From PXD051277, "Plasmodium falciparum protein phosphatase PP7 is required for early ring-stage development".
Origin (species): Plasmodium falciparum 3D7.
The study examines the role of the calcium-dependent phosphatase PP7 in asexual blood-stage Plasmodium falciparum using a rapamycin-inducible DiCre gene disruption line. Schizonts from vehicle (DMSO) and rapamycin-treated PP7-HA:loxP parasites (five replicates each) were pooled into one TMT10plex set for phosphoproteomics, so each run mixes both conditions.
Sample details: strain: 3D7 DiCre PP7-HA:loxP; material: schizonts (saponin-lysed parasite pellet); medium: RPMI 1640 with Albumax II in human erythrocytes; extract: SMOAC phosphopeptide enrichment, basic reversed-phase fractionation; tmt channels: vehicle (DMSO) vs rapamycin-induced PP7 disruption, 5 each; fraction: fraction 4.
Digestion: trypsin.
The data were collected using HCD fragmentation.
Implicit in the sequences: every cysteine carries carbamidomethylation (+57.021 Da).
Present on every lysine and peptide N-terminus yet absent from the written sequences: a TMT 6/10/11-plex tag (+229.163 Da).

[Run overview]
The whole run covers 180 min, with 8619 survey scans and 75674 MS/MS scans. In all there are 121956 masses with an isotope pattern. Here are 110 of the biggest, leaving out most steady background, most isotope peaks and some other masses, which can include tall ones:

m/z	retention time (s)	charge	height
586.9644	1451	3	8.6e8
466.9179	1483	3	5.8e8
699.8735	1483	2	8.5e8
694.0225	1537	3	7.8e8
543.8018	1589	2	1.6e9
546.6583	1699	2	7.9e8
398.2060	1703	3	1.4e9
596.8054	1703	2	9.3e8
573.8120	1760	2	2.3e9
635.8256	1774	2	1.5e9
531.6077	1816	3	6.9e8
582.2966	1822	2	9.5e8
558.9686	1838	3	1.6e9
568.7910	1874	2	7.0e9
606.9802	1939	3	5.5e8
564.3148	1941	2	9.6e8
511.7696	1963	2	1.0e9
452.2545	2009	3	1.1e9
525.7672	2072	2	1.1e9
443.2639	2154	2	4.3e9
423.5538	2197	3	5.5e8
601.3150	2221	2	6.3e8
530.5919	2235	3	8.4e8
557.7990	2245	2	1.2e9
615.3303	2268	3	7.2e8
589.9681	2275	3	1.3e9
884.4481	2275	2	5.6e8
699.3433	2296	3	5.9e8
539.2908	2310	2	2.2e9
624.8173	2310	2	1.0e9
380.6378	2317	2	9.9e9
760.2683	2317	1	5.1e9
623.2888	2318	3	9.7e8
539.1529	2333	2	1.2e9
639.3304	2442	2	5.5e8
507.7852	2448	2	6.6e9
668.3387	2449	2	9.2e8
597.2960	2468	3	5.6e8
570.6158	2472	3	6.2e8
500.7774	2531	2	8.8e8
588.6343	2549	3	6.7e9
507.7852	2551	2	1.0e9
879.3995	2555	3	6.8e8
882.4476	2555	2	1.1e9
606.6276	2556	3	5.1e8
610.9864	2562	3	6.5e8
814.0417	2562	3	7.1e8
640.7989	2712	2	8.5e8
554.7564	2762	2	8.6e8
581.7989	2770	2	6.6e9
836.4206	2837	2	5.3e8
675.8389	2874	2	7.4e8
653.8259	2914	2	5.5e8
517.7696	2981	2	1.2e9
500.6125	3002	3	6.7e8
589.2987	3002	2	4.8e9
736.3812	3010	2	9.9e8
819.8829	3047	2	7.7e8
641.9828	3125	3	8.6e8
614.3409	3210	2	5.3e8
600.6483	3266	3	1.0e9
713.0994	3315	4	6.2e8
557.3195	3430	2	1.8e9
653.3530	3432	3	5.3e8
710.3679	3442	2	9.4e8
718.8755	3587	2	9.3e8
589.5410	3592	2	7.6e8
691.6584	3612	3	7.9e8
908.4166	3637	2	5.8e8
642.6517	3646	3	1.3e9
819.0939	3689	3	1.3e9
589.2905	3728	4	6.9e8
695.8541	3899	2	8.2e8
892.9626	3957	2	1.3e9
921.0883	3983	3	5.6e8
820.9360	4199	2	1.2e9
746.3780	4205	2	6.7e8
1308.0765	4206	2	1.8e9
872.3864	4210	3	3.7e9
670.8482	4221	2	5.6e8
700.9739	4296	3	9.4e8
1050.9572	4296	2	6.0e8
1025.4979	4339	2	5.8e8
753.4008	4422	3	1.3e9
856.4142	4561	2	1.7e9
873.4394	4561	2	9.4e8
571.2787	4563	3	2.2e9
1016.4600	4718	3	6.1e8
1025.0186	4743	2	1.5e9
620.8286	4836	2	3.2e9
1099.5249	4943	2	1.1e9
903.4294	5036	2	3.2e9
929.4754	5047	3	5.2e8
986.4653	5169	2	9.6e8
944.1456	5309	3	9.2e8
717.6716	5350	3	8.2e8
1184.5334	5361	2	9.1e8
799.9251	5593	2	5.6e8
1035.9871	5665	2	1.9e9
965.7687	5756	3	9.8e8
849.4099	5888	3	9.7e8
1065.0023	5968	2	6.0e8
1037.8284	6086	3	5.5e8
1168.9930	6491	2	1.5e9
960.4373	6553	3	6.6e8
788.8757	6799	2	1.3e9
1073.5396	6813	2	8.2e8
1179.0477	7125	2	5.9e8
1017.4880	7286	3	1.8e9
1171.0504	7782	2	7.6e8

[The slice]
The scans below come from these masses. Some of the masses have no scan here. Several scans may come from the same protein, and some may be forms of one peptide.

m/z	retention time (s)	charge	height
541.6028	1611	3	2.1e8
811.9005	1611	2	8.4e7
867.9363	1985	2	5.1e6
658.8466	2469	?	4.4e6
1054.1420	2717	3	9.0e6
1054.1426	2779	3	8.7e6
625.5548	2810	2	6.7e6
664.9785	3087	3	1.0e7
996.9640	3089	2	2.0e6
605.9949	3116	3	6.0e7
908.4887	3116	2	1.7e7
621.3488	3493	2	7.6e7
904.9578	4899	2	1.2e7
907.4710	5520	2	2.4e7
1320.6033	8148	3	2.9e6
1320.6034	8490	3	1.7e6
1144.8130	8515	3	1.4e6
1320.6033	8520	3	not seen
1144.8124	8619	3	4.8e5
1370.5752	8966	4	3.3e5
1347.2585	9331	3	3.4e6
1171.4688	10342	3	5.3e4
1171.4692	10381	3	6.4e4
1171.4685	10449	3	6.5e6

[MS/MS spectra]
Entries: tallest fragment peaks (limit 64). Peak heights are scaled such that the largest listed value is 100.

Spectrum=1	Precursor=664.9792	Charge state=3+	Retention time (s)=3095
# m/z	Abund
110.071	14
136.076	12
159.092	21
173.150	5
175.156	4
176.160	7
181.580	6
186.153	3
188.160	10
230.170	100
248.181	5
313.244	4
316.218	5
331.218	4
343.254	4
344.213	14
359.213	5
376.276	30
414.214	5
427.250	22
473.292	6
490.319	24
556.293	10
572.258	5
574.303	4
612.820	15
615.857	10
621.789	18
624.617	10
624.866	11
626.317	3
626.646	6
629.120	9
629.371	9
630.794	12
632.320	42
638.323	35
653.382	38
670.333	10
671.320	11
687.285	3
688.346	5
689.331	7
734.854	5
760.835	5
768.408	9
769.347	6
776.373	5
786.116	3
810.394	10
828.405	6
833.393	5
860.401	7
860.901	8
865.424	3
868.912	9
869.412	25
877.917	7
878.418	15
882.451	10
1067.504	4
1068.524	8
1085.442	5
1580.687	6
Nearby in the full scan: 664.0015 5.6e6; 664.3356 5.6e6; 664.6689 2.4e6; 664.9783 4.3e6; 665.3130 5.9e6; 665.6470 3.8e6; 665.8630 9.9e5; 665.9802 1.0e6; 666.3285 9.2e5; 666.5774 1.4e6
Peaks accounted for: y1 (376.276) | y2 (490.319) | y3 (653.382) | y4 (768.408) | y5 (882.451) | y6 (1068.524) | y7++ (612.820) | y8++ (670.333) | y9++ (734.854) | b1 (344.213) | y2-NH3 (473.292) | y5-NH3 (865.424) | y10-H3PO4++ (776.373) | b2-H3PO4 (427.250) | b3-H3PO4 (556.293) | b4-H3PO4 (671.320) | b5-H3PO4++ (414.214) | b8-H3PO4++ (621.789) | a1 (316.218) | prec-H3PO4+++ (632.320) | DRWN internal (572.258) | immonium Y (136.076) | immonium W (159.092) | tag ion (230.170)
Possible sequences:
* NT(ph)EDRWNDYNK, 0.99
Source protein: Apurinic-apyrimidinic endonuclease 1 (APN1, Q8IE02)

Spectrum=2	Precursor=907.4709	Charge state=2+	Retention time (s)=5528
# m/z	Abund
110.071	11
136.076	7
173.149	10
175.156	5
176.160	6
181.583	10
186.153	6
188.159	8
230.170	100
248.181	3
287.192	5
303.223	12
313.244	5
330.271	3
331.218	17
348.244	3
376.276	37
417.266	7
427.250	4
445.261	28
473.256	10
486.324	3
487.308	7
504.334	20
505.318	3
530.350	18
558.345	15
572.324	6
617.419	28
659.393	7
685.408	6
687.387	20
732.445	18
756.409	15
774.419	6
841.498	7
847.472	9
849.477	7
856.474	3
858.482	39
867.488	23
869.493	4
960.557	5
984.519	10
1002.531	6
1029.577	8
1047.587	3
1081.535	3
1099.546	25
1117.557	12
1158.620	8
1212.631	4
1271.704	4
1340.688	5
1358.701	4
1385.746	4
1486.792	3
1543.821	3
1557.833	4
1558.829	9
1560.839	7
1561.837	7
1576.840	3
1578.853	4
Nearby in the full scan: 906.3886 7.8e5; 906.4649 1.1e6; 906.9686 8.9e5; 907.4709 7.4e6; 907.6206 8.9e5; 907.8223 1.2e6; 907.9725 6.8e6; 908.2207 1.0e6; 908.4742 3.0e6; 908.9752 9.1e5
Peaks accounted for: y1 (376.276) | y2 (504.334) | y3 (617.419) | y4 (732.445) | y5 (847.472) | y6 (960.557) | b1 (331.218) | b2 (445.261) | b3 (558.345) | b4 (687.387) | y2-H2O (486.324) | y2-NH3 (487.308) | y7-H3PO4 (1029.577) | y8-H3PO4 (1158.620) | y9-H3PO4 (1271.704) | y10-H3PO4 (1385.746) | b2-H2O (427.250) | b5-H3PO4 (756.409) | b6-H3PO4 (869.493) | b7-H3PO4 (984.519) | b8-H3PO4 (1099.546) | b9-H3PO4 (1212.631) | b10-H3PO4 (1340.688) | a1 (303.223) | a2 (417.266) | a3 (530.350) | a4 (659.393) | prec-H3PO4++ (858.482) | tag ion (230.170)
Possible sequences:
* TNLES(ph)IDDIQK, 0.99
Source protein: Vacuolar protein sorting-associated protein 45 (PF3D7_0216400, O96243)

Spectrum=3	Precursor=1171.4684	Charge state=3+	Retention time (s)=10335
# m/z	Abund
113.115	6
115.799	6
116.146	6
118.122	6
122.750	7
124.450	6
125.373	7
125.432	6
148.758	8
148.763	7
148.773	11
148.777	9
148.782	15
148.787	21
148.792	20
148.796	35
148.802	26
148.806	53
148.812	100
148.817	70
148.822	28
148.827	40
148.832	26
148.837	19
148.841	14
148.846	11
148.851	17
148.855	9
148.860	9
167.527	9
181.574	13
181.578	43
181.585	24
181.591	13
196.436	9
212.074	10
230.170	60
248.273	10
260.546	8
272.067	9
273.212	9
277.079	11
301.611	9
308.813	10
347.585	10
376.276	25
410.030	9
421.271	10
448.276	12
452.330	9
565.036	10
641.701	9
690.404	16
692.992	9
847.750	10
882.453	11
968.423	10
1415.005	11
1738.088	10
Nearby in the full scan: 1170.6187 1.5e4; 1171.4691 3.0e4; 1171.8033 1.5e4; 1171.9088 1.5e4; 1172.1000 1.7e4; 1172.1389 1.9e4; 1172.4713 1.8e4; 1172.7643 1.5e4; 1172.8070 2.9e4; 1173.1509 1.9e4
Peaks accounted for: y1 (376.276) | y5 (882.453) | b2 (448.276) | b4 (690.404) | a1 (273.212) | tag ion (230.170)
Possible sequences:
* AFLEY(ph)GDDT(ph)ESDNS(ph)FNENINYNDK, 0.20
* AFLEY(ph)GDDT(ph)ES(ph)DNSFNENINYNDK, 0.15
* AFLEY(ph)GDDTES(ph)DNS(ph)FNENINYNDK, 0.10
* AFLEYGDDT(ph)ES(ph)DNS(ph)FNENINYNDK, 0.05
* another sequence or form, 0.50
Source protein: Uncharacterized protein (PF3D7_1354900, Q8IDF2), if the peptide is right

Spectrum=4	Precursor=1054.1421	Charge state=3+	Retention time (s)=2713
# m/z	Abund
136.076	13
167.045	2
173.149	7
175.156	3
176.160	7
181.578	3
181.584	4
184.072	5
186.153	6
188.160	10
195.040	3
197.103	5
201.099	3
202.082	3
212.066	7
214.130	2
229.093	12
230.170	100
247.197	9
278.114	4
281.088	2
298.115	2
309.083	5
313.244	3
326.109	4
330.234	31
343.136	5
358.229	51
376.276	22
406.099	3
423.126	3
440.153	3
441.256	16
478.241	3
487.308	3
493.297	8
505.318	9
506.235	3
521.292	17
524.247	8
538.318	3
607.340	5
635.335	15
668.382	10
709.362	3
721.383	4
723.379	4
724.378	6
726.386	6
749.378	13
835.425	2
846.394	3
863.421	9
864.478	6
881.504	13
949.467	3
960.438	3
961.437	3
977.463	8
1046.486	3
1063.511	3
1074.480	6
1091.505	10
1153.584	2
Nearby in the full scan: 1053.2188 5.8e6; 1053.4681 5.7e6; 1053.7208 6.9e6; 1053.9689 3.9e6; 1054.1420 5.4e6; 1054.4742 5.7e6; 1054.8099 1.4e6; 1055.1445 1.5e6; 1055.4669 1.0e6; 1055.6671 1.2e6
Peaks accounted for: y1 (376.276) | y2 (505.318) | y3 (668.382) | y5 (881.504) | y5++ (441.256) | b1 (358.229) | b2 (521.292) | b3 (635.335) | b4 (749.378) | b5 (863.421) | b6 (977.463) | b7 (1091.505) | y2-H2O (487.308) | y5-NH3 (864.478) | b5-NH3 (846.394) | b6-NH3 (960.438) | b7-NH3 (1074.480) | a1 (330.234) | a2 (493.297) | a3 (607.340) | a4 (721.383) | a5 (835.425) | a6 (949.467) | a7 (1063.511) | NS-H2O internal (184.072) | NN-CO internal (201.099) | NS internal (202.082) | GR internal (214.130) | NN internal (229.093) | YN internal (278.114) | NNN internal (343.136) | GRYE internal (506.235) | immonium Y (136.076) | tag ion (230.170) | b6-NH3 iso1 (961.437)
Possible sequences:
* QYNNNNNINSNNNY(ph)SSDGRYEK, 0.45
* QYNNNNNINSNNNYS(ph)SDGRYEK, 0.20
* QYNNNNNINS(ph)NNNYSSDGRYEK, 0.20
* QYNNNNNINSNNNYSS(ph)DGRYEK, 0.10
Source protein: Vacuolar protein sorting-associated protein 45 (PF3D7_0216400, O96243)

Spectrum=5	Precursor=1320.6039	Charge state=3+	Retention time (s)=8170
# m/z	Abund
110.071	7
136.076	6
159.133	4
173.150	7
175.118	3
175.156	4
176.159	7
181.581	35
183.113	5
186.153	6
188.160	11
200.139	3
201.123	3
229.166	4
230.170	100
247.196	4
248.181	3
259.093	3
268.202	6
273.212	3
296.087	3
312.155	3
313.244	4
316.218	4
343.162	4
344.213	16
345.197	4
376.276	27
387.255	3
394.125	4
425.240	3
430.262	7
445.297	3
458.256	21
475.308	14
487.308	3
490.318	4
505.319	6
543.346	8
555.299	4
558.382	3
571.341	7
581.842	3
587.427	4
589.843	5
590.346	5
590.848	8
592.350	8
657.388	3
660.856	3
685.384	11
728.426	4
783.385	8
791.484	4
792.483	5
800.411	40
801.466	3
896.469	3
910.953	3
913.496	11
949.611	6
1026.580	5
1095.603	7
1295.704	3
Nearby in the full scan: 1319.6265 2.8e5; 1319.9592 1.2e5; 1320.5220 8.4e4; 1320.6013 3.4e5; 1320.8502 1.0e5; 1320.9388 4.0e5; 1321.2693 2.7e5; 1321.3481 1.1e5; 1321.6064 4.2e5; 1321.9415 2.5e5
Peaks accounted for: y1 (376.276) | y2 (505.319) | y3 (592.350) | y4 (949.611) | y4++ (475.308) | y6++ (589.843) | b1 (344.213) | b2 (458.256) | b3 (571.341) | b4 (685.384) | b5 (800.411) | b6 (913.496) | b7 (1026.580) | y2-H2O (487.308) | b5-NH3 (783.385) | b6-NH3 (896.469) | b8-H3PO4 (1095.603) | a1 (316.218) | a2 (430.262) | a3 (543.346) | a4 (657.388) | LND internal (343.162) | YDD internal (394.125) | KS internal (445.297) | immonium Y (136.076) | tag ion (230.170) | y6++ iso1 (590.346)
Possible sequences:
* NNLNDLLS(ph)LEYDDVDVDS(ph)NEDNDKSEK, 0.55
* NNLNDLLS(ph)LEY(ph)DDVDVDSNEDNDKSEK, 0.30
* NNLNDLLSLEY(ph)DDVDVDS(ph)NEDNDKSEK, 0.10
Source protein: Uncharacterized protein (PF3D7_1354900, Q8IDF2)

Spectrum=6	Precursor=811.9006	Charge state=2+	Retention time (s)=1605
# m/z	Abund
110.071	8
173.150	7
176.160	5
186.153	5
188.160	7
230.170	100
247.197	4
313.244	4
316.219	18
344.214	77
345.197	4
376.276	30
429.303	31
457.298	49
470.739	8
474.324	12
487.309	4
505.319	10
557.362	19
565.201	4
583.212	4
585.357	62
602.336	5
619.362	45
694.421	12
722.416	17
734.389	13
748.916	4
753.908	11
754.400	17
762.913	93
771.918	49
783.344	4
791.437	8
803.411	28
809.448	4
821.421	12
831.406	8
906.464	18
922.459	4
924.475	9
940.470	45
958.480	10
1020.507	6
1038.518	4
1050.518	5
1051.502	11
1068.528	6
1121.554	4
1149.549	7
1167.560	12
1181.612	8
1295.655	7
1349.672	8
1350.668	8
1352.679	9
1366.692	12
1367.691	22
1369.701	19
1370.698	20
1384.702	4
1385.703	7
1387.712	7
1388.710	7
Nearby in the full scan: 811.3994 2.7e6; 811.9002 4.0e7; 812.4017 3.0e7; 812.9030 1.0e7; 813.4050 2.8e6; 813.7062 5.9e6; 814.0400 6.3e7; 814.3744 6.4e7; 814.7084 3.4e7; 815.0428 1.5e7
Peaks accounted for: y1 (376.276) | y2 (505.319) | y3 (619.362) | y4 (734.389) | b1 (344.214) | b2 (457.298) | b3 (585.357) | b4 (722.416) | y2-H2O (487.309) | y3-NH3 (602.336) | y5-H3PO4 (803.411) | y6-H3PO4 (940.470) | y6-H3PO4++ (470.739) | y7-H3PO4 (1068.528) | y8-H3PO4 (1181.612) | b5-H3PO4 (791.437) | b6-H3PO4 (906.464) | b7-H3PO4 (1020.507) | b8-H3PO4 (1149.549) | a1 (316.219) | a2 (429.303) | a3 (557.362) | a4 (694.421) | prec-H3PO4++ (762.913) | immonium H (110.071) | tag ion (230.170)
Possible sequences:
* NLQHS(ph)DNEK, 0.99
Source protein: Uncharacterized protein (PF3D7_1354900, Q8IDF2)

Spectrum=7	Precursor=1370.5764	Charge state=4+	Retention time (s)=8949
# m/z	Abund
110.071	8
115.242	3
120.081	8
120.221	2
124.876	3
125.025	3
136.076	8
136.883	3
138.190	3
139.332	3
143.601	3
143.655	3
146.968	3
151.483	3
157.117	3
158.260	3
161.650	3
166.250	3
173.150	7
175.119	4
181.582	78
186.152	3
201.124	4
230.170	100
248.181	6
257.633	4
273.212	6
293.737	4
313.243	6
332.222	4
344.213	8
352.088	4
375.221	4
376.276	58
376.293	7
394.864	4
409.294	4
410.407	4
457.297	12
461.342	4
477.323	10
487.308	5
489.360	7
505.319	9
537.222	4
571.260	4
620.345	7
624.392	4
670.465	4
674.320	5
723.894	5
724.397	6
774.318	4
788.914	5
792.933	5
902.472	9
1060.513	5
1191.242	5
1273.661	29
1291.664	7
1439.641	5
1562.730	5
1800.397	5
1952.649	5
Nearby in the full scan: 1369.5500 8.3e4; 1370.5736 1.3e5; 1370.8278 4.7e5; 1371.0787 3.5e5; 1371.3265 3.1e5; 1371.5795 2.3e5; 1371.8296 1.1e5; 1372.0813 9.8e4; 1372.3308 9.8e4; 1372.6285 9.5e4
Peaks accounted for: none made
Possible sequences: none found

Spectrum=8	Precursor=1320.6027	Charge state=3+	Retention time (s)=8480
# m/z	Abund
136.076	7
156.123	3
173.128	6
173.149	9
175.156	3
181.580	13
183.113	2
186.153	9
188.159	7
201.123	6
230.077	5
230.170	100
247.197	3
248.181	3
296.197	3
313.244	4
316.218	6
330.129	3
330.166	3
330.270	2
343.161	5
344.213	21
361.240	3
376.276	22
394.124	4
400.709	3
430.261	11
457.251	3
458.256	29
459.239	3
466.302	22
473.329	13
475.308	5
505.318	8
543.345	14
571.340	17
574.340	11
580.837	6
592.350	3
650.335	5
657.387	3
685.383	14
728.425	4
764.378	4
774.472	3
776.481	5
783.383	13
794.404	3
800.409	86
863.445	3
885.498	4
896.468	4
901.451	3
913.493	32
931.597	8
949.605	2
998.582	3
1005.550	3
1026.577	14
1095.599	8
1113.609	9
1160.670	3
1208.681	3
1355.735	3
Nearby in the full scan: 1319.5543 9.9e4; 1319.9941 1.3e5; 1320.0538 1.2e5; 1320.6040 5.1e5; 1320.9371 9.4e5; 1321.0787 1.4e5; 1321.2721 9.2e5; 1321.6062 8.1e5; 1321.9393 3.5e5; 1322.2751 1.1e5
Peaks accounted for: y1 (376.276) | y2 (505.318) | b1 (344.213) | b2 (458.256) | b3 (571.340) | b4 (685.383) | b5 (800.409) | b6 (913.493) | b7 (1026.577) | b8 (1113.609) | b10 (1355.735) | y3-H3PO4 (574.340) | y4-H3PO4 (931.597) | y4-H3PO4++ (466.302) | y6-H3PO4 (1160.670) | y6-H3PO4++ (580.837) | b5-NH3 (783.383) | b6-NH3 (896.468) | b8-H2O (1095.599) | b9-H2O (1208.681) | a1 (316.218) | a2 (430.261) | a3 (543.345) | a4 (657.387) | a6 (885.498) | a7 (998.582) | LS-CO internal (173.128) | LS-H2O internal (183.113) | LS internal (201.123) | ND internal (230.077) | DDV internal (330.129) | SLE internal (330.166) | LND internal (343.161) | YDD internal (394.124) | immonium Y (136.076) | tag ion (230.170)
Possible sequences:
* NNLNDLLSLEYDDVDVDS(ph)NEDNDKS(ph)EK, 0.60
* NNLNDLLSLEY(ph)DDVDVDSNEDNDKS(ph)EK, 0.35
Source protein: Uncharacterized protein (PF3D7_1354900, Q8IDF2)

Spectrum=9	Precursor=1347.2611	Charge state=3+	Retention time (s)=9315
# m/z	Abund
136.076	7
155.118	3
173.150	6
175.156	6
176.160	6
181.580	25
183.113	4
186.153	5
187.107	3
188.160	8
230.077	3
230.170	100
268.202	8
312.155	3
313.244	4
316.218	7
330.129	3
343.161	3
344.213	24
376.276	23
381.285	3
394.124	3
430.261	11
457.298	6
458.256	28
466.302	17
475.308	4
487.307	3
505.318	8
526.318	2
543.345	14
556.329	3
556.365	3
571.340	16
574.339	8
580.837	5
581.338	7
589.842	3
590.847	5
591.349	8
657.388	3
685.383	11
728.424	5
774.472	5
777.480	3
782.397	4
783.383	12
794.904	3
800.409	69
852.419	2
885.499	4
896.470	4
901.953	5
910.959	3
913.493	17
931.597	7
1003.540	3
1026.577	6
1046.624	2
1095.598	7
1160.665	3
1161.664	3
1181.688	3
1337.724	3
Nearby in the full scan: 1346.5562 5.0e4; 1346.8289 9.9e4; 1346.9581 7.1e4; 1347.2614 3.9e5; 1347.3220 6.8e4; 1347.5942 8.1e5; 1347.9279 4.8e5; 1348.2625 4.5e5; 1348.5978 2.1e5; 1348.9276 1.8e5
Peaks accounted for: y1 (376.276) | y2 (505.318) | b1 (344.213) | b2 (458.256) | b3 (571.340) | b4 (685.383) | b5 (800.409) | b6 (913.493) | b7 (1026.577) | y2-H2O (487.307) | y3-H3PO4 (574.339) | y4-H3PO4 (931.597) | y4-H3PO4++ (466.302) | y5-H3PO4 (1046.624) | y6-H3PO4 (1160.665) | y6-H3PO4++ (580.837) | b5-H2O (782.397) | b5-NH3 (783.383) | b6-NH3 (896.470) | b8-H3PO4 (1095.598) | b10-H3PO4 (1337.724) | a1 (316.218) | a2 (430.261) | a3 (543.345) | a4 (657.388) | a6 (885.499) | ND internal (230.077) | DDV internal (330.129) | LND internal (343.161) | YDD internal (394.124) | immonium Y (136.076) | tag ion (230.170) | y6-H3PO4++ iso1 (581.338) | y6-H3PO4 iso1 (1161.664)
Possible sequences:
* NNLNDLLS(ph)LEYDDVDVDS(ph)NEDNDKS(ph)EK, 0.65
* NNLNDLLS(ph)LEY(ph)DDVDVDSNEDNDKS(ph)EK, 0.30
Source protein: Uncharacterized protein (PF3D7_1354900, Q8IDF2)

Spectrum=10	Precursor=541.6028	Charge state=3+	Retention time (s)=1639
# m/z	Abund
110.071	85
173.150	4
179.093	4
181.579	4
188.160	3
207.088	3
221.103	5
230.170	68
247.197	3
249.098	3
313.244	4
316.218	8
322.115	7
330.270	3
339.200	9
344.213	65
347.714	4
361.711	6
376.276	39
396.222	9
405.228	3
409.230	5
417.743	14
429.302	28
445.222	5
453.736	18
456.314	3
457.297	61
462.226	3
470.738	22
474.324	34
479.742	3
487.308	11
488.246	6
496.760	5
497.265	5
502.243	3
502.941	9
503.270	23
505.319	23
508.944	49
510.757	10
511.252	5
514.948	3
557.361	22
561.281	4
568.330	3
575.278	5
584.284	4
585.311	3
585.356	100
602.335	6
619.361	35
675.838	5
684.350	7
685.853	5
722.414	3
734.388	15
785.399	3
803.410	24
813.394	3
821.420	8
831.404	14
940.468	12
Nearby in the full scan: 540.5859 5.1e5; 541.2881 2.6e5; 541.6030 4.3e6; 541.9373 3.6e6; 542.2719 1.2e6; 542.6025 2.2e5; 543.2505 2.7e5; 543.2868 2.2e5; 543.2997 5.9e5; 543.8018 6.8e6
The same neutral mass as scan 6, in a different charge state. The peaks in common include that scan's b1, b2, b3, b4, y1, y2, y3 and y4.
Peaks accounted for: y1 (376.276) | y2 (505.319) | y3 (619.361) | y4 (734.388) | b1 (344.213) | b2 (457.297) | b3 (585.356) | b4 (722.414) | b4++ (361.711) | y2-H2O (487.308) | y3-NH3 (602.335) | y5-H3PO4 (803.410) | y6-H3PO4 (940.468) | y6-H3PO4++ (470.738) | b3-NH3 (568.330) | b5-H3PO4++ (396.222) | b6-H3PO4++ (453.736) | b7-H3PO4++ (510.757) | b8-H3PO4++ (575.278) | a1 (316.218) | a2 (429.302) | a3 (557.361) | prec-H3PO4+++ (508.944) | immonium H (110.071) | tag ion (230.170)
Possible sequences:
* NLQHS(ph)DNEK, 0.99
Source protein: Uncharacterized protein (PF3D7_1354900, Q8IDF2)

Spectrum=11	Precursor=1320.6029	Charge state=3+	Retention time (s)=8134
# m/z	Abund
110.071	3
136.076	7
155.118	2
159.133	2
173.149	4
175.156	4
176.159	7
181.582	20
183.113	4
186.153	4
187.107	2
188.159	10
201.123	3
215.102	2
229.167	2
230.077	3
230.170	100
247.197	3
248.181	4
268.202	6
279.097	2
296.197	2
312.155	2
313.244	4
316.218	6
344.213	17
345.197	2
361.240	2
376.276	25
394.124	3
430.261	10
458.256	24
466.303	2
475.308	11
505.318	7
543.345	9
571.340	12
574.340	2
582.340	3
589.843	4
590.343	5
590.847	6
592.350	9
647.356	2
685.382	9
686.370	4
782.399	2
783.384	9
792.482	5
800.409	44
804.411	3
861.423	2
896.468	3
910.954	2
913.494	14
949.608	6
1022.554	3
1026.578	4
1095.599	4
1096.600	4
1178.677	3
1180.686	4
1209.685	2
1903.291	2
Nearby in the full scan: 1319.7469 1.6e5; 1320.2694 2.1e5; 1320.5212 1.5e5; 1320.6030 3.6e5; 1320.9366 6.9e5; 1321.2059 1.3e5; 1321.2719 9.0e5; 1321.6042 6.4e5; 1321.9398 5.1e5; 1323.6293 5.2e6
Peaks accounted for: y1 (376.276) | y2 (505.318) | y3 (592.350) | y4 (949.608) | y4++ (475.308) | y6 (1178.677) | y6++ (589.843) | y7++ (647.356) | b1 (344.213) | b2 (458.256) | b3 (571.340) | b4 (685.382) | b5 (800.409) | b6 (913.494) | b7 (1026.578) | y3-H2O (574.340) | y4-H2O++ (466.303) | b5-H2O (782.399) | b5-NH3 (783.384) | b6-NH3 (896.468) | b8-H3PO4 (1095.599) | a1 (316.218) | a2 (430.261) | a3 (543.345) | DV-CO internal (187.107) | DV internal (215.102) | ND internal (230.077) | YD internal (279.097) | YDD internal (394.124) | immonium Y (136.076) | tag ion (230.170) | y6++ iso1 (590.343) | y6++ iso2 (590.847) | b8-H3PO4 iso1 (1096.600)
Possible sequences:
* NNLNDLLS(ph)LEYDDVDVDS(ph)NEDNDKSEK, 0.50
* NNLNDLLS(ph)LEY(ph)DDVDVDSNEDNDKSEK, 0.25
* NNLNDLLSLEY(ph)DDVDVDS(ph)NEDNDKSEK, 0.20
Source protein: Uncharacterized protein (PF3D7_1354900, Q8IDF2)

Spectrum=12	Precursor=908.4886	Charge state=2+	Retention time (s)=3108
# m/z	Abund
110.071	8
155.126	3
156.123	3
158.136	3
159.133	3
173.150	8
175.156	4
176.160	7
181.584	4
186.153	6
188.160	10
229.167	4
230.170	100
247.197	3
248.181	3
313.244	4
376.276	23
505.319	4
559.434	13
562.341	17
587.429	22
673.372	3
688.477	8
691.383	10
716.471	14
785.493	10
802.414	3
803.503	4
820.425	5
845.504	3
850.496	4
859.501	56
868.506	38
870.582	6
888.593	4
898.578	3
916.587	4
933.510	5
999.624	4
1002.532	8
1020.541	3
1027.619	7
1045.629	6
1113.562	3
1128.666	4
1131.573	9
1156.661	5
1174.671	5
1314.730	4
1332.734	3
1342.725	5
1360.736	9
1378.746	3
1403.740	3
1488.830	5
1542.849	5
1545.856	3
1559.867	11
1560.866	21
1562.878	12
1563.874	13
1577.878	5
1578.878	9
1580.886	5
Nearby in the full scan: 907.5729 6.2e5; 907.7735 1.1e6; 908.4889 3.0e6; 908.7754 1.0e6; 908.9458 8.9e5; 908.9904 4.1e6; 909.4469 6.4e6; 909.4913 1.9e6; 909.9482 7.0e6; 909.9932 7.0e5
Peaks accounted for: y1 (376.276) | y2 (505.319) | y3 (562.341) | y4 (691.383) | y5 (820.425) | y6 (933.510) | b1 (587.429) | b2 (716.471) | y4-H2O (673.372) | y5-H2O (802.414) | y7-H3PO4 (1002.532) | y8-H3PO4 (1131.573) | b3-H3PO4 (785.493) | b4-H3PO4 (898.578) | b5-H3PO4 (1027.619) | b6-H3PO4 (1156.661) | b8-H3PO4 (1342.725) | a1 (559.434) | a2 (688.477) | prec-H3PO4++ (859.501) | tag ion (230.170)
Possible sequences:
* KES(ph)LEEGEK, 0.99
Source protein: Apurinic-apyrimidinic endonuclease 1 (APN1, Q8IE02)

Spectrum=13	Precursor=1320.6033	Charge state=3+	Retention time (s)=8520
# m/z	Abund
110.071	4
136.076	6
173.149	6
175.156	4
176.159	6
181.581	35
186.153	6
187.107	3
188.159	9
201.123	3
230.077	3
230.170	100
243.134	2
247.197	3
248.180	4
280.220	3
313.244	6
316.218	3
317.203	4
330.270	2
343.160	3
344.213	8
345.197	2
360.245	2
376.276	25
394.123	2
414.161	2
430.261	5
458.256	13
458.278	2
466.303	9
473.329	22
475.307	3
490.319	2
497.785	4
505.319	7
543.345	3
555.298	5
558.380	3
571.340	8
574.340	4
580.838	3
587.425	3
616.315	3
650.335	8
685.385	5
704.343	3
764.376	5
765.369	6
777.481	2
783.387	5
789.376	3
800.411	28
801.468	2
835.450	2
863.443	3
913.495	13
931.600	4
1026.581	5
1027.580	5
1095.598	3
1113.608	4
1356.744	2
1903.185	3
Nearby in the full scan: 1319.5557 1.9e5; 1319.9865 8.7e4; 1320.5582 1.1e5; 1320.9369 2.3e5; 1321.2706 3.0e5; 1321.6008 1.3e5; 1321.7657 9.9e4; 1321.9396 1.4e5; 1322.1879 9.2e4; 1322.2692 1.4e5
Peaks accounted for: y1 (376.276) | y2 (505.319) | b1 (344.213) | b2 (458.256) | b3 (571.340) | b4 (685.385) | b5 (800.411) | b6 (913.495) | b7 (1026.581) | b8 (1113.608) | y3-H3PO4 (574.340) | y4-H3PO4 (931.600) | y4-H3PO4++ (466.303) | y6-H3PO4++ (580.838) | b5-NH3 (783.387) | b8-H2O (1095.598) | a1 (316.218) | a2 (430.261) | a3 (543.345) | LND internal (343.160) | YDD internal (394.123) | immonium Y (136.076) | tag ion (230.170) | b7 iso1 (1027.580)
Possible sequences:
* NNLNDLLSLEYDDVDVDS(ph)NEDNDKS(ph)EK, 0.55
* NNLNDLLSLEY(ph)DDVDVDSNEDNDKS(ph)EK, 0.40
Source protein: Uncharacterized protein (PF3D7_1354900, Q8IDF2)

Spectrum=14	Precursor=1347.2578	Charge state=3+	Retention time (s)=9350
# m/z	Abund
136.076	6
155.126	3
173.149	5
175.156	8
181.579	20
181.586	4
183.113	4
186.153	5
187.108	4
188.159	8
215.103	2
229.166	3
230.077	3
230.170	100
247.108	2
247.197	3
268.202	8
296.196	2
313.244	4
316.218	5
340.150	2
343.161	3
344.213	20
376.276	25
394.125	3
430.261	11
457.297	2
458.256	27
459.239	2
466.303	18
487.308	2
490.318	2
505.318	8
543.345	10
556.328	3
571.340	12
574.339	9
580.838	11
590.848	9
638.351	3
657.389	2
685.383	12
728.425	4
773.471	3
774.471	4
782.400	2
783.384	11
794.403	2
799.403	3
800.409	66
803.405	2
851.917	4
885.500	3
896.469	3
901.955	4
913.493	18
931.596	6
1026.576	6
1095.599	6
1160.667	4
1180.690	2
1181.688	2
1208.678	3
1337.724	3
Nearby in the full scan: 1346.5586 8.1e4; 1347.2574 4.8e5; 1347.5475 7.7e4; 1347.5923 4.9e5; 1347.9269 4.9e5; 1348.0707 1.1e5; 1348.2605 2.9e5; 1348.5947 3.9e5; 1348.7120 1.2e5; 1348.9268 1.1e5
Peaks accounted for: y1 (376.276) | y2 (505.318) | b1 (344.213) | b2 (458.256) | b3 (571.340) | b4 (685.383) | b5 (800.409) | b6 (913.493) | b7 (1026.576) | y2-H2O (487.308) | y3-H3PO4 (574.339) | y4-H3PO4 (931.596) | y4-H3PO4++ (466.303) | y6-H3PO4 (1160.667) | y6-H3PO4++ (580.838) | y7-H3PO4++ (638.351) | y10-H3PO4++ (803.405) | b5-H2O (782.400) | b5-NH3 (783.384) | b6-NH3 (896.469) | b8-H3PO4 (1095.599) | b9-H3PO4 (1208.678) | b10-H3PO4 (1337.724) | a1 (316.218) | a2 (430.261) | a3 (543.345) | a4 (657.389) | a6 (885.500) | DV-CO internal (187.108) | DV internal (215.103) | ND internal (230.077) | LND internal (343.161) | immonium Y (136.076) | tag ion (230.170)
Possible sequences:
* NNLNDLLS(ph)LEY(ph)DDVDVDSNEDNDKS(ph)EK, 0.65
* NNLNDLLS(ph)LEYDDVDVDS(ph)NEDNDKS(ph)EK, 0.35
Source protein: Uncharacterized protein (PF3D7_1354900, Q8IDF2)

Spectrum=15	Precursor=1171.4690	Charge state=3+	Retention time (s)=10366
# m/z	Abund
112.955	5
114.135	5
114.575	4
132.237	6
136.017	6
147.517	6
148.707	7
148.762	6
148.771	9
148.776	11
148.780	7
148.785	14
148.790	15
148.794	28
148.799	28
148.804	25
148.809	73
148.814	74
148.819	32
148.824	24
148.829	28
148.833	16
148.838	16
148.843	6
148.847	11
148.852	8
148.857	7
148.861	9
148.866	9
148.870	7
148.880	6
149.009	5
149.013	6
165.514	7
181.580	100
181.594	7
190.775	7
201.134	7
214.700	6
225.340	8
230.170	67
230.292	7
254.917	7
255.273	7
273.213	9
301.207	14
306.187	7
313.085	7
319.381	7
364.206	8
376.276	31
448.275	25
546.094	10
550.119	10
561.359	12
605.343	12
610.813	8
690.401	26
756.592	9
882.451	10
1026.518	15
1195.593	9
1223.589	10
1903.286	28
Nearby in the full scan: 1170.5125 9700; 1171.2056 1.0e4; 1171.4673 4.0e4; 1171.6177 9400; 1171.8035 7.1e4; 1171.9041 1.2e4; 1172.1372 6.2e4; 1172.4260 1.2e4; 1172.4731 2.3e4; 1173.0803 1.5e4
Peaks accounted for: y1 (376.276) | y3 (605.343) | y5 (882.451) | b1 (301.207) | b2 (448.275) | b3 (561.359) | b4 (690.401) | y8-H2O++ (610.813) | b9-H3PO4 (1223.589) | a1 (273.213) | tag ion (230.170)
Possible sequences:
* AFLEYGDDT(ph)ES(ph)DNS(ph)FNENINYNDK, 0.30
* AFLEY(ph)GDDT(ph)ES(ph)DNSFNENINYNDK, 0.20
* AFLEY(ph)GDDT(ph)ESDNS(ph)FNENINYNDK, 0.15
* AFLEY(ph)GDDTES(ph)DNS(ph)FNENINYNDK, 0.10
* another sequence or form, 0.25
Source protein: Uncharacterized protein (PF3D7_1354900, Q8IDF2), if the peptide is right

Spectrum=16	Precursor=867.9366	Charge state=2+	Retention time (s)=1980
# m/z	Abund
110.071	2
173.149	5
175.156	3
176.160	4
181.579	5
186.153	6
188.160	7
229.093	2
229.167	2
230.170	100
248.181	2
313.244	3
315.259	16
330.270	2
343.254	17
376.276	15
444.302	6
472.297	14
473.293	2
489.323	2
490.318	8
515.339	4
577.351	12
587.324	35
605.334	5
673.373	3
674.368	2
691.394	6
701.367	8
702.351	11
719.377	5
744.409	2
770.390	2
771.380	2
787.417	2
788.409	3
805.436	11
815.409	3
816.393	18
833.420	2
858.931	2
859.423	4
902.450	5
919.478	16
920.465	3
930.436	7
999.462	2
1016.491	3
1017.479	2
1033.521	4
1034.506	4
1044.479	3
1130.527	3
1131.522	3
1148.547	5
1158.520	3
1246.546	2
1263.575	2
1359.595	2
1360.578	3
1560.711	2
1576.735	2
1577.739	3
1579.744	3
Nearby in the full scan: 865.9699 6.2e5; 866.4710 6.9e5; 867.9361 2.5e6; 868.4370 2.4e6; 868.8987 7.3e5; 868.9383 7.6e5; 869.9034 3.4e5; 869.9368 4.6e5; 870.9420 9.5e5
Peaks accounted for: y1 (376.276) | y2 (490.318) | y4 (719.377) | y5 (833.420) | b5 (788.409) | b6 (902.450) | b7 (1016.491) | b8 (1131.522) | b10 (1359.595) | y2-NH3 (473.293) | y3-NH3 (587.324) | y4-H2O (701.367) | y4-NH3 (702.351) | y5-H2O (815.409) | y5-NH3 (816.393) | y6-NH3 (930.436) | b5-H2O (770.390) | b5-NH3 (771.380) | b7-NH3 (999.462) | prec-H2O++ (858.931) | prec-NH3++ (859.423) | tag ion (230.170)
Possible sequences:
* TDDNINNDNNK, 0.99
Source protein: Uncharacterized protein (PF3D7_1317600, C0H5C1)

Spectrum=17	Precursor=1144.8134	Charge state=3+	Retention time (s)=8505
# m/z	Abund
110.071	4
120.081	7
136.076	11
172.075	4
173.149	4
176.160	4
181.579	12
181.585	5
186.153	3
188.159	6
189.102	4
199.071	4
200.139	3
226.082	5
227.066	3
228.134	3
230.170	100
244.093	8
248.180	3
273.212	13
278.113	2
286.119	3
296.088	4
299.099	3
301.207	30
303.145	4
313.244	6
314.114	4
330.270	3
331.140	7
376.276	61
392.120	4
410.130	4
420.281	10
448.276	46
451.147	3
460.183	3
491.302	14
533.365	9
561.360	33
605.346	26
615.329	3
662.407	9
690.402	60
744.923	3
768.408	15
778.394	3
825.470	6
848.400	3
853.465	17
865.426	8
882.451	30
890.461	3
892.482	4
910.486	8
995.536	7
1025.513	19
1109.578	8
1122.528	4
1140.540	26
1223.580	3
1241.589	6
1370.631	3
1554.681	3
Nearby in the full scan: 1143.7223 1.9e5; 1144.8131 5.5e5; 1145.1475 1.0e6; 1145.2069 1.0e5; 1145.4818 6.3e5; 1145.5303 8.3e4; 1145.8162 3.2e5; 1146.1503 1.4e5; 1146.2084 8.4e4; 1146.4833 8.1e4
Peaks accounted for: y1 (376.276) | y2 (491.302) | y3 (605.346) | y4 (768.408) | y5 (882.451) | y6 (995.536) | y7 (1109.578) | b1 (301.207) | b2 (448.276) | b3 (561.360) | b4 (690.402) | b5 (853.465) | b6 (910.486) | b7 (1025.513) | b8 (1140.540) | b9 (1241.589) | b10 (1370.631) | y5-NH3 (865.426) | b6-H2O (892.482) | b8-H2O (1122.528) | b9-H2O (1223.580) | b12-H3PO4 (1554.681) | a1 (273.212) | a2 (420.281) | a3 (533.365) | a4 (662.407) | a5 (825.470) | NI-CO internal (200.139) | NE-H2O internal (226.082) | NI internal (228.134) | NE internal (244.093) | NY internal (278.113) | YGDD internal (451.147) | immonium F (120.081) | immonium Y (136.076) | tag ion (230.170)
Possible sequences:
* AFLEYGDDTES(ph)DNS(ph)FNENINYNDK, 0.99
Source protein: Uncharacterized protein (PF3D7_1354900, Q8IDF2)

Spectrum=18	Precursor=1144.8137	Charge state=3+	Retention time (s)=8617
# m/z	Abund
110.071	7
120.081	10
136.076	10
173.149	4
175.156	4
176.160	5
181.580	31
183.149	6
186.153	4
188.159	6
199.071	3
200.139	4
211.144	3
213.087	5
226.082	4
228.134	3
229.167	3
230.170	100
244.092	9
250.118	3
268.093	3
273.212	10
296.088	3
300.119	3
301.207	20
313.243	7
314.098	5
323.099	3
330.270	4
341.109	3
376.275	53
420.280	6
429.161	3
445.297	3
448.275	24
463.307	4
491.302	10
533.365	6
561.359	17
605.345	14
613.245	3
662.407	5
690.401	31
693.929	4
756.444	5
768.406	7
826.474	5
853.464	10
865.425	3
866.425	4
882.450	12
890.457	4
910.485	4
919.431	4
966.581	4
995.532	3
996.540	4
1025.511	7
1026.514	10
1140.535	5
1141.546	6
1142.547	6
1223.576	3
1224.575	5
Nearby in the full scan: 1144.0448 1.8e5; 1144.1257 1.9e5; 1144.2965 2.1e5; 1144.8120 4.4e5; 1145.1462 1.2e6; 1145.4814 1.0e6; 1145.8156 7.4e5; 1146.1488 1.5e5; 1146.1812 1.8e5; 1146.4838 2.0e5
Peaks accounted for: y1 (376.275) | y2 (491.302) | y3 (605.345) | y4 (768.406) | y5 (882.450) | y6 (995.532) | b1 (301.207) | b2 (448.275) | b3 (561.359) | b4 (690.401) | b5 (853.464) | b6 (910.485) | b7 (1025.511) | b8 (1140.535) | y5-NH3 (865.425) | b9-H2O (1223.576) | a1 (273.212) | a2 (420.280) | a3 (533.365) | a4 (662.407) | NI-CO internal (200.139) | NE-H2O internal (226.082) | NI internal (228.134) | NE internal (244.092) | immonium F (120.081) | immonium Y (136.076) | tag ion (230.170) | y6 iso1 (996.540) | b8 iso1 (1141.546) | b8 iso2 (1142.547) | b9-H2O iso1 (1224.575)
Possible sequences:
* AFLEYGDDTES(ph)DNS(ph)FNENINYNDK, 0.35
* AFLEYGDDT(ph)ESDNS(ph)FNENINYNDK, 0.35
* AFLEYGDDT(ph)ES(ph)DNSFNENINYNDK, 0.30
Source protein: Uncharacterized protein (PF3D7_1354900, Q8IDF2)

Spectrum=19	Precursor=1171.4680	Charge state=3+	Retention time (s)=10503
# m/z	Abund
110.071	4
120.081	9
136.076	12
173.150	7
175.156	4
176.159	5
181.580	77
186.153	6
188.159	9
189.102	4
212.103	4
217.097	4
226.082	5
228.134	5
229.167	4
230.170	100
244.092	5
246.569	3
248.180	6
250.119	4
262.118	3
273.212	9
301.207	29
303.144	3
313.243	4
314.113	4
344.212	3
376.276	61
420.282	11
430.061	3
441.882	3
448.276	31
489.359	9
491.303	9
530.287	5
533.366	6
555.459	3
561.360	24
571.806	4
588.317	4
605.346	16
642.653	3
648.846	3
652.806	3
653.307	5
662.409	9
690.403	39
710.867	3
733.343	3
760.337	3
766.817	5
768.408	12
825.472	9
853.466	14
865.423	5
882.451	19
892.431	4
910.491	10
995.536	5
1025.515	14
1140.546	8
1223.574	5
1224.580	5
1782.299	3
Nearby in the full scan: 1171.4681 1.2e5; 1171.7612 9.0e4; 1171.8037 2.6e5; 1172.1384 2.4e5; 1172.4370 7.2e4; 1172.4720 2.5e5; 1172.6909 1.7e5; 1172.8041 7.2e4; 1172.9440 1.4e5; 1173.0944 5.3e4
Relative to scan 17, the neutral mass is about 79.96 Da heavier. Recurring here: that scan's b7, b8, y1, y2, y3, y4, y5 and y6.
Peaks accounted for: y1 (376.276) | y2 (491.303) | y3 (605.346) | y4 (768.408) | y5 (882.451) | y6 (995.536) | b1 (301.207) | b2 (448.276) | b3 (561.360) | b4 (690.403) | b5 (853.466) | b6 (910.491) | b7 (1025.515) | b8 (1140.546) | y3-NH3 (588.317) | y5-NH3 (865.423) | b9-H3PO4 (1223.574) | a1 (273.212) | a2 (420.282) | a3 (533.366) | a4 (662.409) | a5 (825.472) | NE-H2O internal (226.082) | NI internal (228.134) | NE internal (244.092) | FN internal (262.118) | immonium F (120.081) | immonium Y (136.076) | tag ion (230.170) | b9-H3PO4 iso1 (1224.580)
Possible sequences:
* AFLEYGDDT(ph)ES(ph)DNS(ph)FNENINYNDK, 0.90
Source protein: Uncharacterized protein (PF3D7_1354900, Q8IDF2)

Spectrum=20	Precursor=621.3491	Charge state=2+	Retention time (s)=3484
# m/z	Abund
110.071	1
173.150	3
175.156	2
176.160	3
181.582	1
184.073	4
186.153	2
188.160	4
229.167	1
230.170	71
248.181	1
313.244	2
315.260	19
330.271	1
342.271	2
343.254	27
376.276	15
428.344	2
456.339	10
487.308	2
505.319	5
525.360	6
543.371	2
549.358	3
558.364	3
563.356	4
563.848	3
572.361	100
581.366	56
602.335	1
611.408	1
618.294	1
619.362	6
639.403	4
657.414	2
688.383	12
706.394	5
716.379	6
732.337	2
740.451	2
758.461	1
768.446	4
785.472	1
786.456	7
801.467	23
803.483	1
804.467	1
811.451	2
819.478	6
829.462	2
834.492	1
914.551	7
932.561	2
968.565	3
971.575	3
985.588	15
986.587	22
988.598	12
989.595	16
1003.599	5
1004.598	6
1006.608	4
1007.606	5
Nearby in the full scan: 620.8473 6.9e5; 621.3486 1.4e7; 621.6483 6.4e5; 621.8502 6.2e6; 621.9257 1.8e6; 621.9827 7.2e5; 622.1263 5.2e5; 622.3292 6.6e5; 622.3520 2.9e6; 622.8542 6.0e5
Peaks accounted for: y1 (376.276) | b1 (343.254) | b2 (456.339) | y5-H3PO4 (688.383) | y6-H3PO4 (801.467) | b6-H3PO4 (768.446) | a1 (315.260) | a2 (428.344) | prec-H3PO4++ (572.361) | tag ion (230.170)
Possible sequences:
* IIGT(ph)DGK, 0.85
* another sequence or form, 0.15
Source protein: Uncharacterized protein (PF3D7_1317600, C0H5C1)

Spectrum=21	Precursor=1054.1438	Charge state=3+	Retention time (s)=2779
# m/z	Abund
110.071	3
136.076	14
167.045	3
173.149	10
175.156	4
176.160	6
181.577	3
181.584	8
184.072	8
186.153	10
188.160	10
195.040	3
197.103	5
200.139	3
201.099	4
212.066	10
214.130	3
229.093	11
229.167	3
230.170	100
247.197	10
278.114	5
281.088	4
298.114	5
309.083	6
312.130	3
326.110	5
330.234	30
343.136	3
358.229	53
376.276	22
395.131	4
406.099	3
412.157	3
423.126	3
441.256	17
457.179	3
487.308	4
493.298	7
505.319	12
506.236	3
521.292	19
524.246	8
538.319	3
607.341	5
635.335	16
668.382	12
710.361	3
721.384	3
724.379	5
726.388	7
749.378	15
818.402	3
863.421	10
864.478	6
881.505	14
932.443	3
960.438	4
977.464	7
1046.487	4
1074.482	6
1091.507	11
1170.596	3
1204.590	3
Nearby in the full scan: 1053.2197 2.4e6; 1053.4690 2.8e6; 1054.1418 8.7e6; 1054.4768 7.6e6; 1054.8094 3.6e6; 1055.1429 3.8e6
Peaks accounted for: y1 (376.276) | y2 (505.319) | y3 (668.382) | y5 (881.505) | y5++ (441.256) | y8 (1170.596) | b1 (358.229) | b2 (521.292) | b3 (635.335) | b4 (749.378) | b5 (863.421) | b6 (977.464) | b7 (1091.507) | b8 (1204.590) | y2-H2O (487.308) | y5-NH3 (864.478) | b6-NH3 (960.438) | b7-NH3 (1074.482) | a1 (330.234) | a2 (493.298) | a3 (607.341) | a4 (721.384) | NN-CO internal (201.099) | GR internal (214.130) | NN internal (229.093) | YN internal (278.114) | NNN internal (343.136) | NNNN internal (457.179) | GRYE internal (506.236) | immonium Y (136.076) | tag ion (230.170)
Possible sequences:
* QYNNNNNINSNNNY(ph)SSDGRYEK, 0.55
* QYNNNNNINS(ph)NNNYSSDGRYEK, 0.40
Source protein: Vacuolar protein sorting-associated protein 45 (PF3D7_0216400, O96243)

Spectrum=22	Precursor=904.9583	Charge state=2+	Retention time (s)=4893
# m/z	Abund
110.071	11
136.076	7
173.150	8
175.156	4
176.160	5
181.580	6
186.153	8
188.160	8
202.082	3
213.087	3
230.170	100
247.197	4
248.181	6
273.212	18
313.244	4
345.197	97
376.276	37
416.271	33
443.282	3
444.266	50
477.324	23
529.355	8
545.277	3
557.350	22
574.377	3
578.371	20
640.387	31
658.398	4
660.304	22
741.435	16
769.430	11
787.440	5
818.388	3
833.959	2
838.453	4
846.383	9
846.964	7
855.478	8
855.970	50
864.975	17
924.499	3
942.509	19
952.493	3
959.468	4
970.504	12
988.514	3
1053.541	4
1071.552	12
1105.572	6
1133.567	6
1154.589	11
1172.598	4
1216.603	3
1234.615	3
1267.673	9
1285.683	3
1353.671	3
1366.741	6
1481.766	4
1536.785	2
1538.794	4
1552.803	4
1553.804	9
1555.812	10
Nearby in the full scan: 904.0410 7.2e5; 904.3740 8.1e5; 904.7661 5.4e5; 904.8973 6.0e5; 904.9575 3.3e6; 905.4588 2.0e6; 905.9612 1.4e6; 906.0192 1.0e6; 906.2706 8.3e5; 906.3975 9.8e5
Peaks accounted for: y1 (376.276) | y2 (477.324) | y3 (578.371) | y4 (741.435) | y5 (855.478) | y6 (942.509) | y7 (1071.552) | b1 (345.197) | b2 (444.266) | b3 (557.350) | y5-NH3 (838.453) | y6-H2O (924.499) | y7-H2O (1053.541) | y8-H3PO4 (1154.589) | y9-H3PO4 (1267.673) | y10-H3PO4 (1366.741) | b4-H3PO4 (640.387) | b5-H3PO4 (769.430) | b7-H3PO4 (970.504) | b8-H3PO4 (1133.567) | b9-H3PO4 (1234.615) | a2 (416.271) | a3 (529.355) | prec-H3PO4++ (855.970) | SN internal (202.082) | immonium Y (136.076) | tag ion (230.170)
Possible sequences:
* DVLT(ph)ESNYTTK, 0.80
* DVLTES(ph)NYTTK, 0.20
Source protein: Uncharacterized protein (PF3D7_1354900, Q8IDF2)

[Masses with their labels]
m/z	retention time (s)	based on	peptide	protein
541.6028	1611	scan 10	NLQHS(ph)DNEK	Uncharacterized protein (Q8IDF2)
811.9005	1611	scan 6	NLQHS(ph)DNEK	Uncharacterized protein (Q8IDF2)
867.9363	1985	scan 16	TDDNINNDNNK	Uncharacterized protein (C0H5C1)
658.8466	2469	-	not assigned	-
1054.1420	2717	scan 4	QYNNNNNINSNNNY(ph)SSDGRYEK (site uncertain)	Vacuolar protein sorting-associated protein 45 (O96243)
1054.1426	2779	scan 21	QYNNNNNINSNNNY(ph)SSDGRYEK (site uncertain)	Vacuolar protein sorting-associated protein 45 (O96243)
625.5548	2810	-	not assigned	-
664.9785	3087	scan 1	NT(ph)EDRWNDYNK	APN1
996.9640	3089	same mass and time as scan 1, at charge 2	NT(ph)EDRWNDYNK	APN1
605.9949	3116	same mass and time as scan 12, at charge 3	KES(ph)LEEGEK	APN1
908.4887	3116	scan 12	KES(ph)LEEGEK	APN1
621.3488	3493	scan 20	IIGT(ph)DGK	Uncharacterized protein (C0H5C1)
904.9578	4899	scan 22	DVLT(ph)ESNYTTK (site uncertain)	Uncharacterized protein (Q8IDF2)
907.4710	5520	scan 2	TNLES(ph)IDDIQK	Vacuolar protein sorting-associated protein 45 (O96243)
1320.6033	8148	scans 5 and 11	NNLNDLLS(ph)LEYDDVDVDS(ph)NEDNDKSEK (site uncertain)	Uncharacterized protein (Q8IDF2)
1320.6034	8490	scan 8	NNLNDLLSLEYDDVDVDS(ph)NEDNDKS(ph)EK (site uncertain)	Uncharacterized protein (Q8IDF2)
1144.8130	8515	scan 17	AFLEYGDDTES(ph)DNS(ph)FNENINYNDK	Uncharacterized protein (Q8IDF2)
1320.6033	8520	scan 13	NNLNDLLSLEYDDVDVDS(ph)NEDNDKS(ph)EK (site uncertain)	Uncharacterized protein (Q8IDF2)
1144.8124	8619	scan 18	AFLEYGDDTES(ph)DNS(ph)FNENINYNDK (site uncertain)	Uncharacterized protein (Q8IDF2)
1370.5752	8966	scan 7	not assigned	-
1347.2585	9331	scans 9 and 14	NNLNDLLS(ph)LEYDDVDVDS(ph)NEDNDKS(ph)EK (site uncertain)	Uncharacterized protein (Q8IDF2)
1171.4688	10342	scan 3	AFLEY(ph)GDDT(ph)ESDNS(ph)FNENINYNDK (only a guess)	Uncharacterized protein (Q8IDF2), if the peptide is right
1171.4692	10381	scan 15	AFLEYGDDT(ph)ES(ph)DNS(ph)FNENINYNDK (only a guess)	Uncharacterized protein (Q8IDF2), if the peptide is right
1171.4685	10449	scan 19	AFLEYGDDT(ph)ES(ph)DNS(ph)FNENINYNDK	Uncharacterized protein (Q8IDF2)

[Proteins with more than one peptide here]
- Scans 1 and 12: 2 peptides of Apurinic-apyrimidinic endonuclease 1 (APN1, Q8IE02). These scans cover residues 162-170 and 293-303 of its 597 residues.
- Scans 2, 4 and 21: 2 peptides of Vacuolar protein sorting-associated protein 45 (PF3D7_0216400, O96243). These scans cover residues 198-219 and 470-480 of its 722 residues.
- Scans 5, 6, 8, 9, 10, 11, 13, 14, 17, 18, 19 and 22: 4 peptides of Uncharacterized protein (PF3D7_1354900, Q8IDF2). These scans cover residues 127-150, 189-197 and 303-340 of its 637 residues. Scans 3 and 15 may belong here too.
- Scans 16 and 20: 2 peptides of Uncharacterized protein (PF3D7_1317600, C0H5C1). These scans cover residues 90-100 and 512-518 of its 620 residues.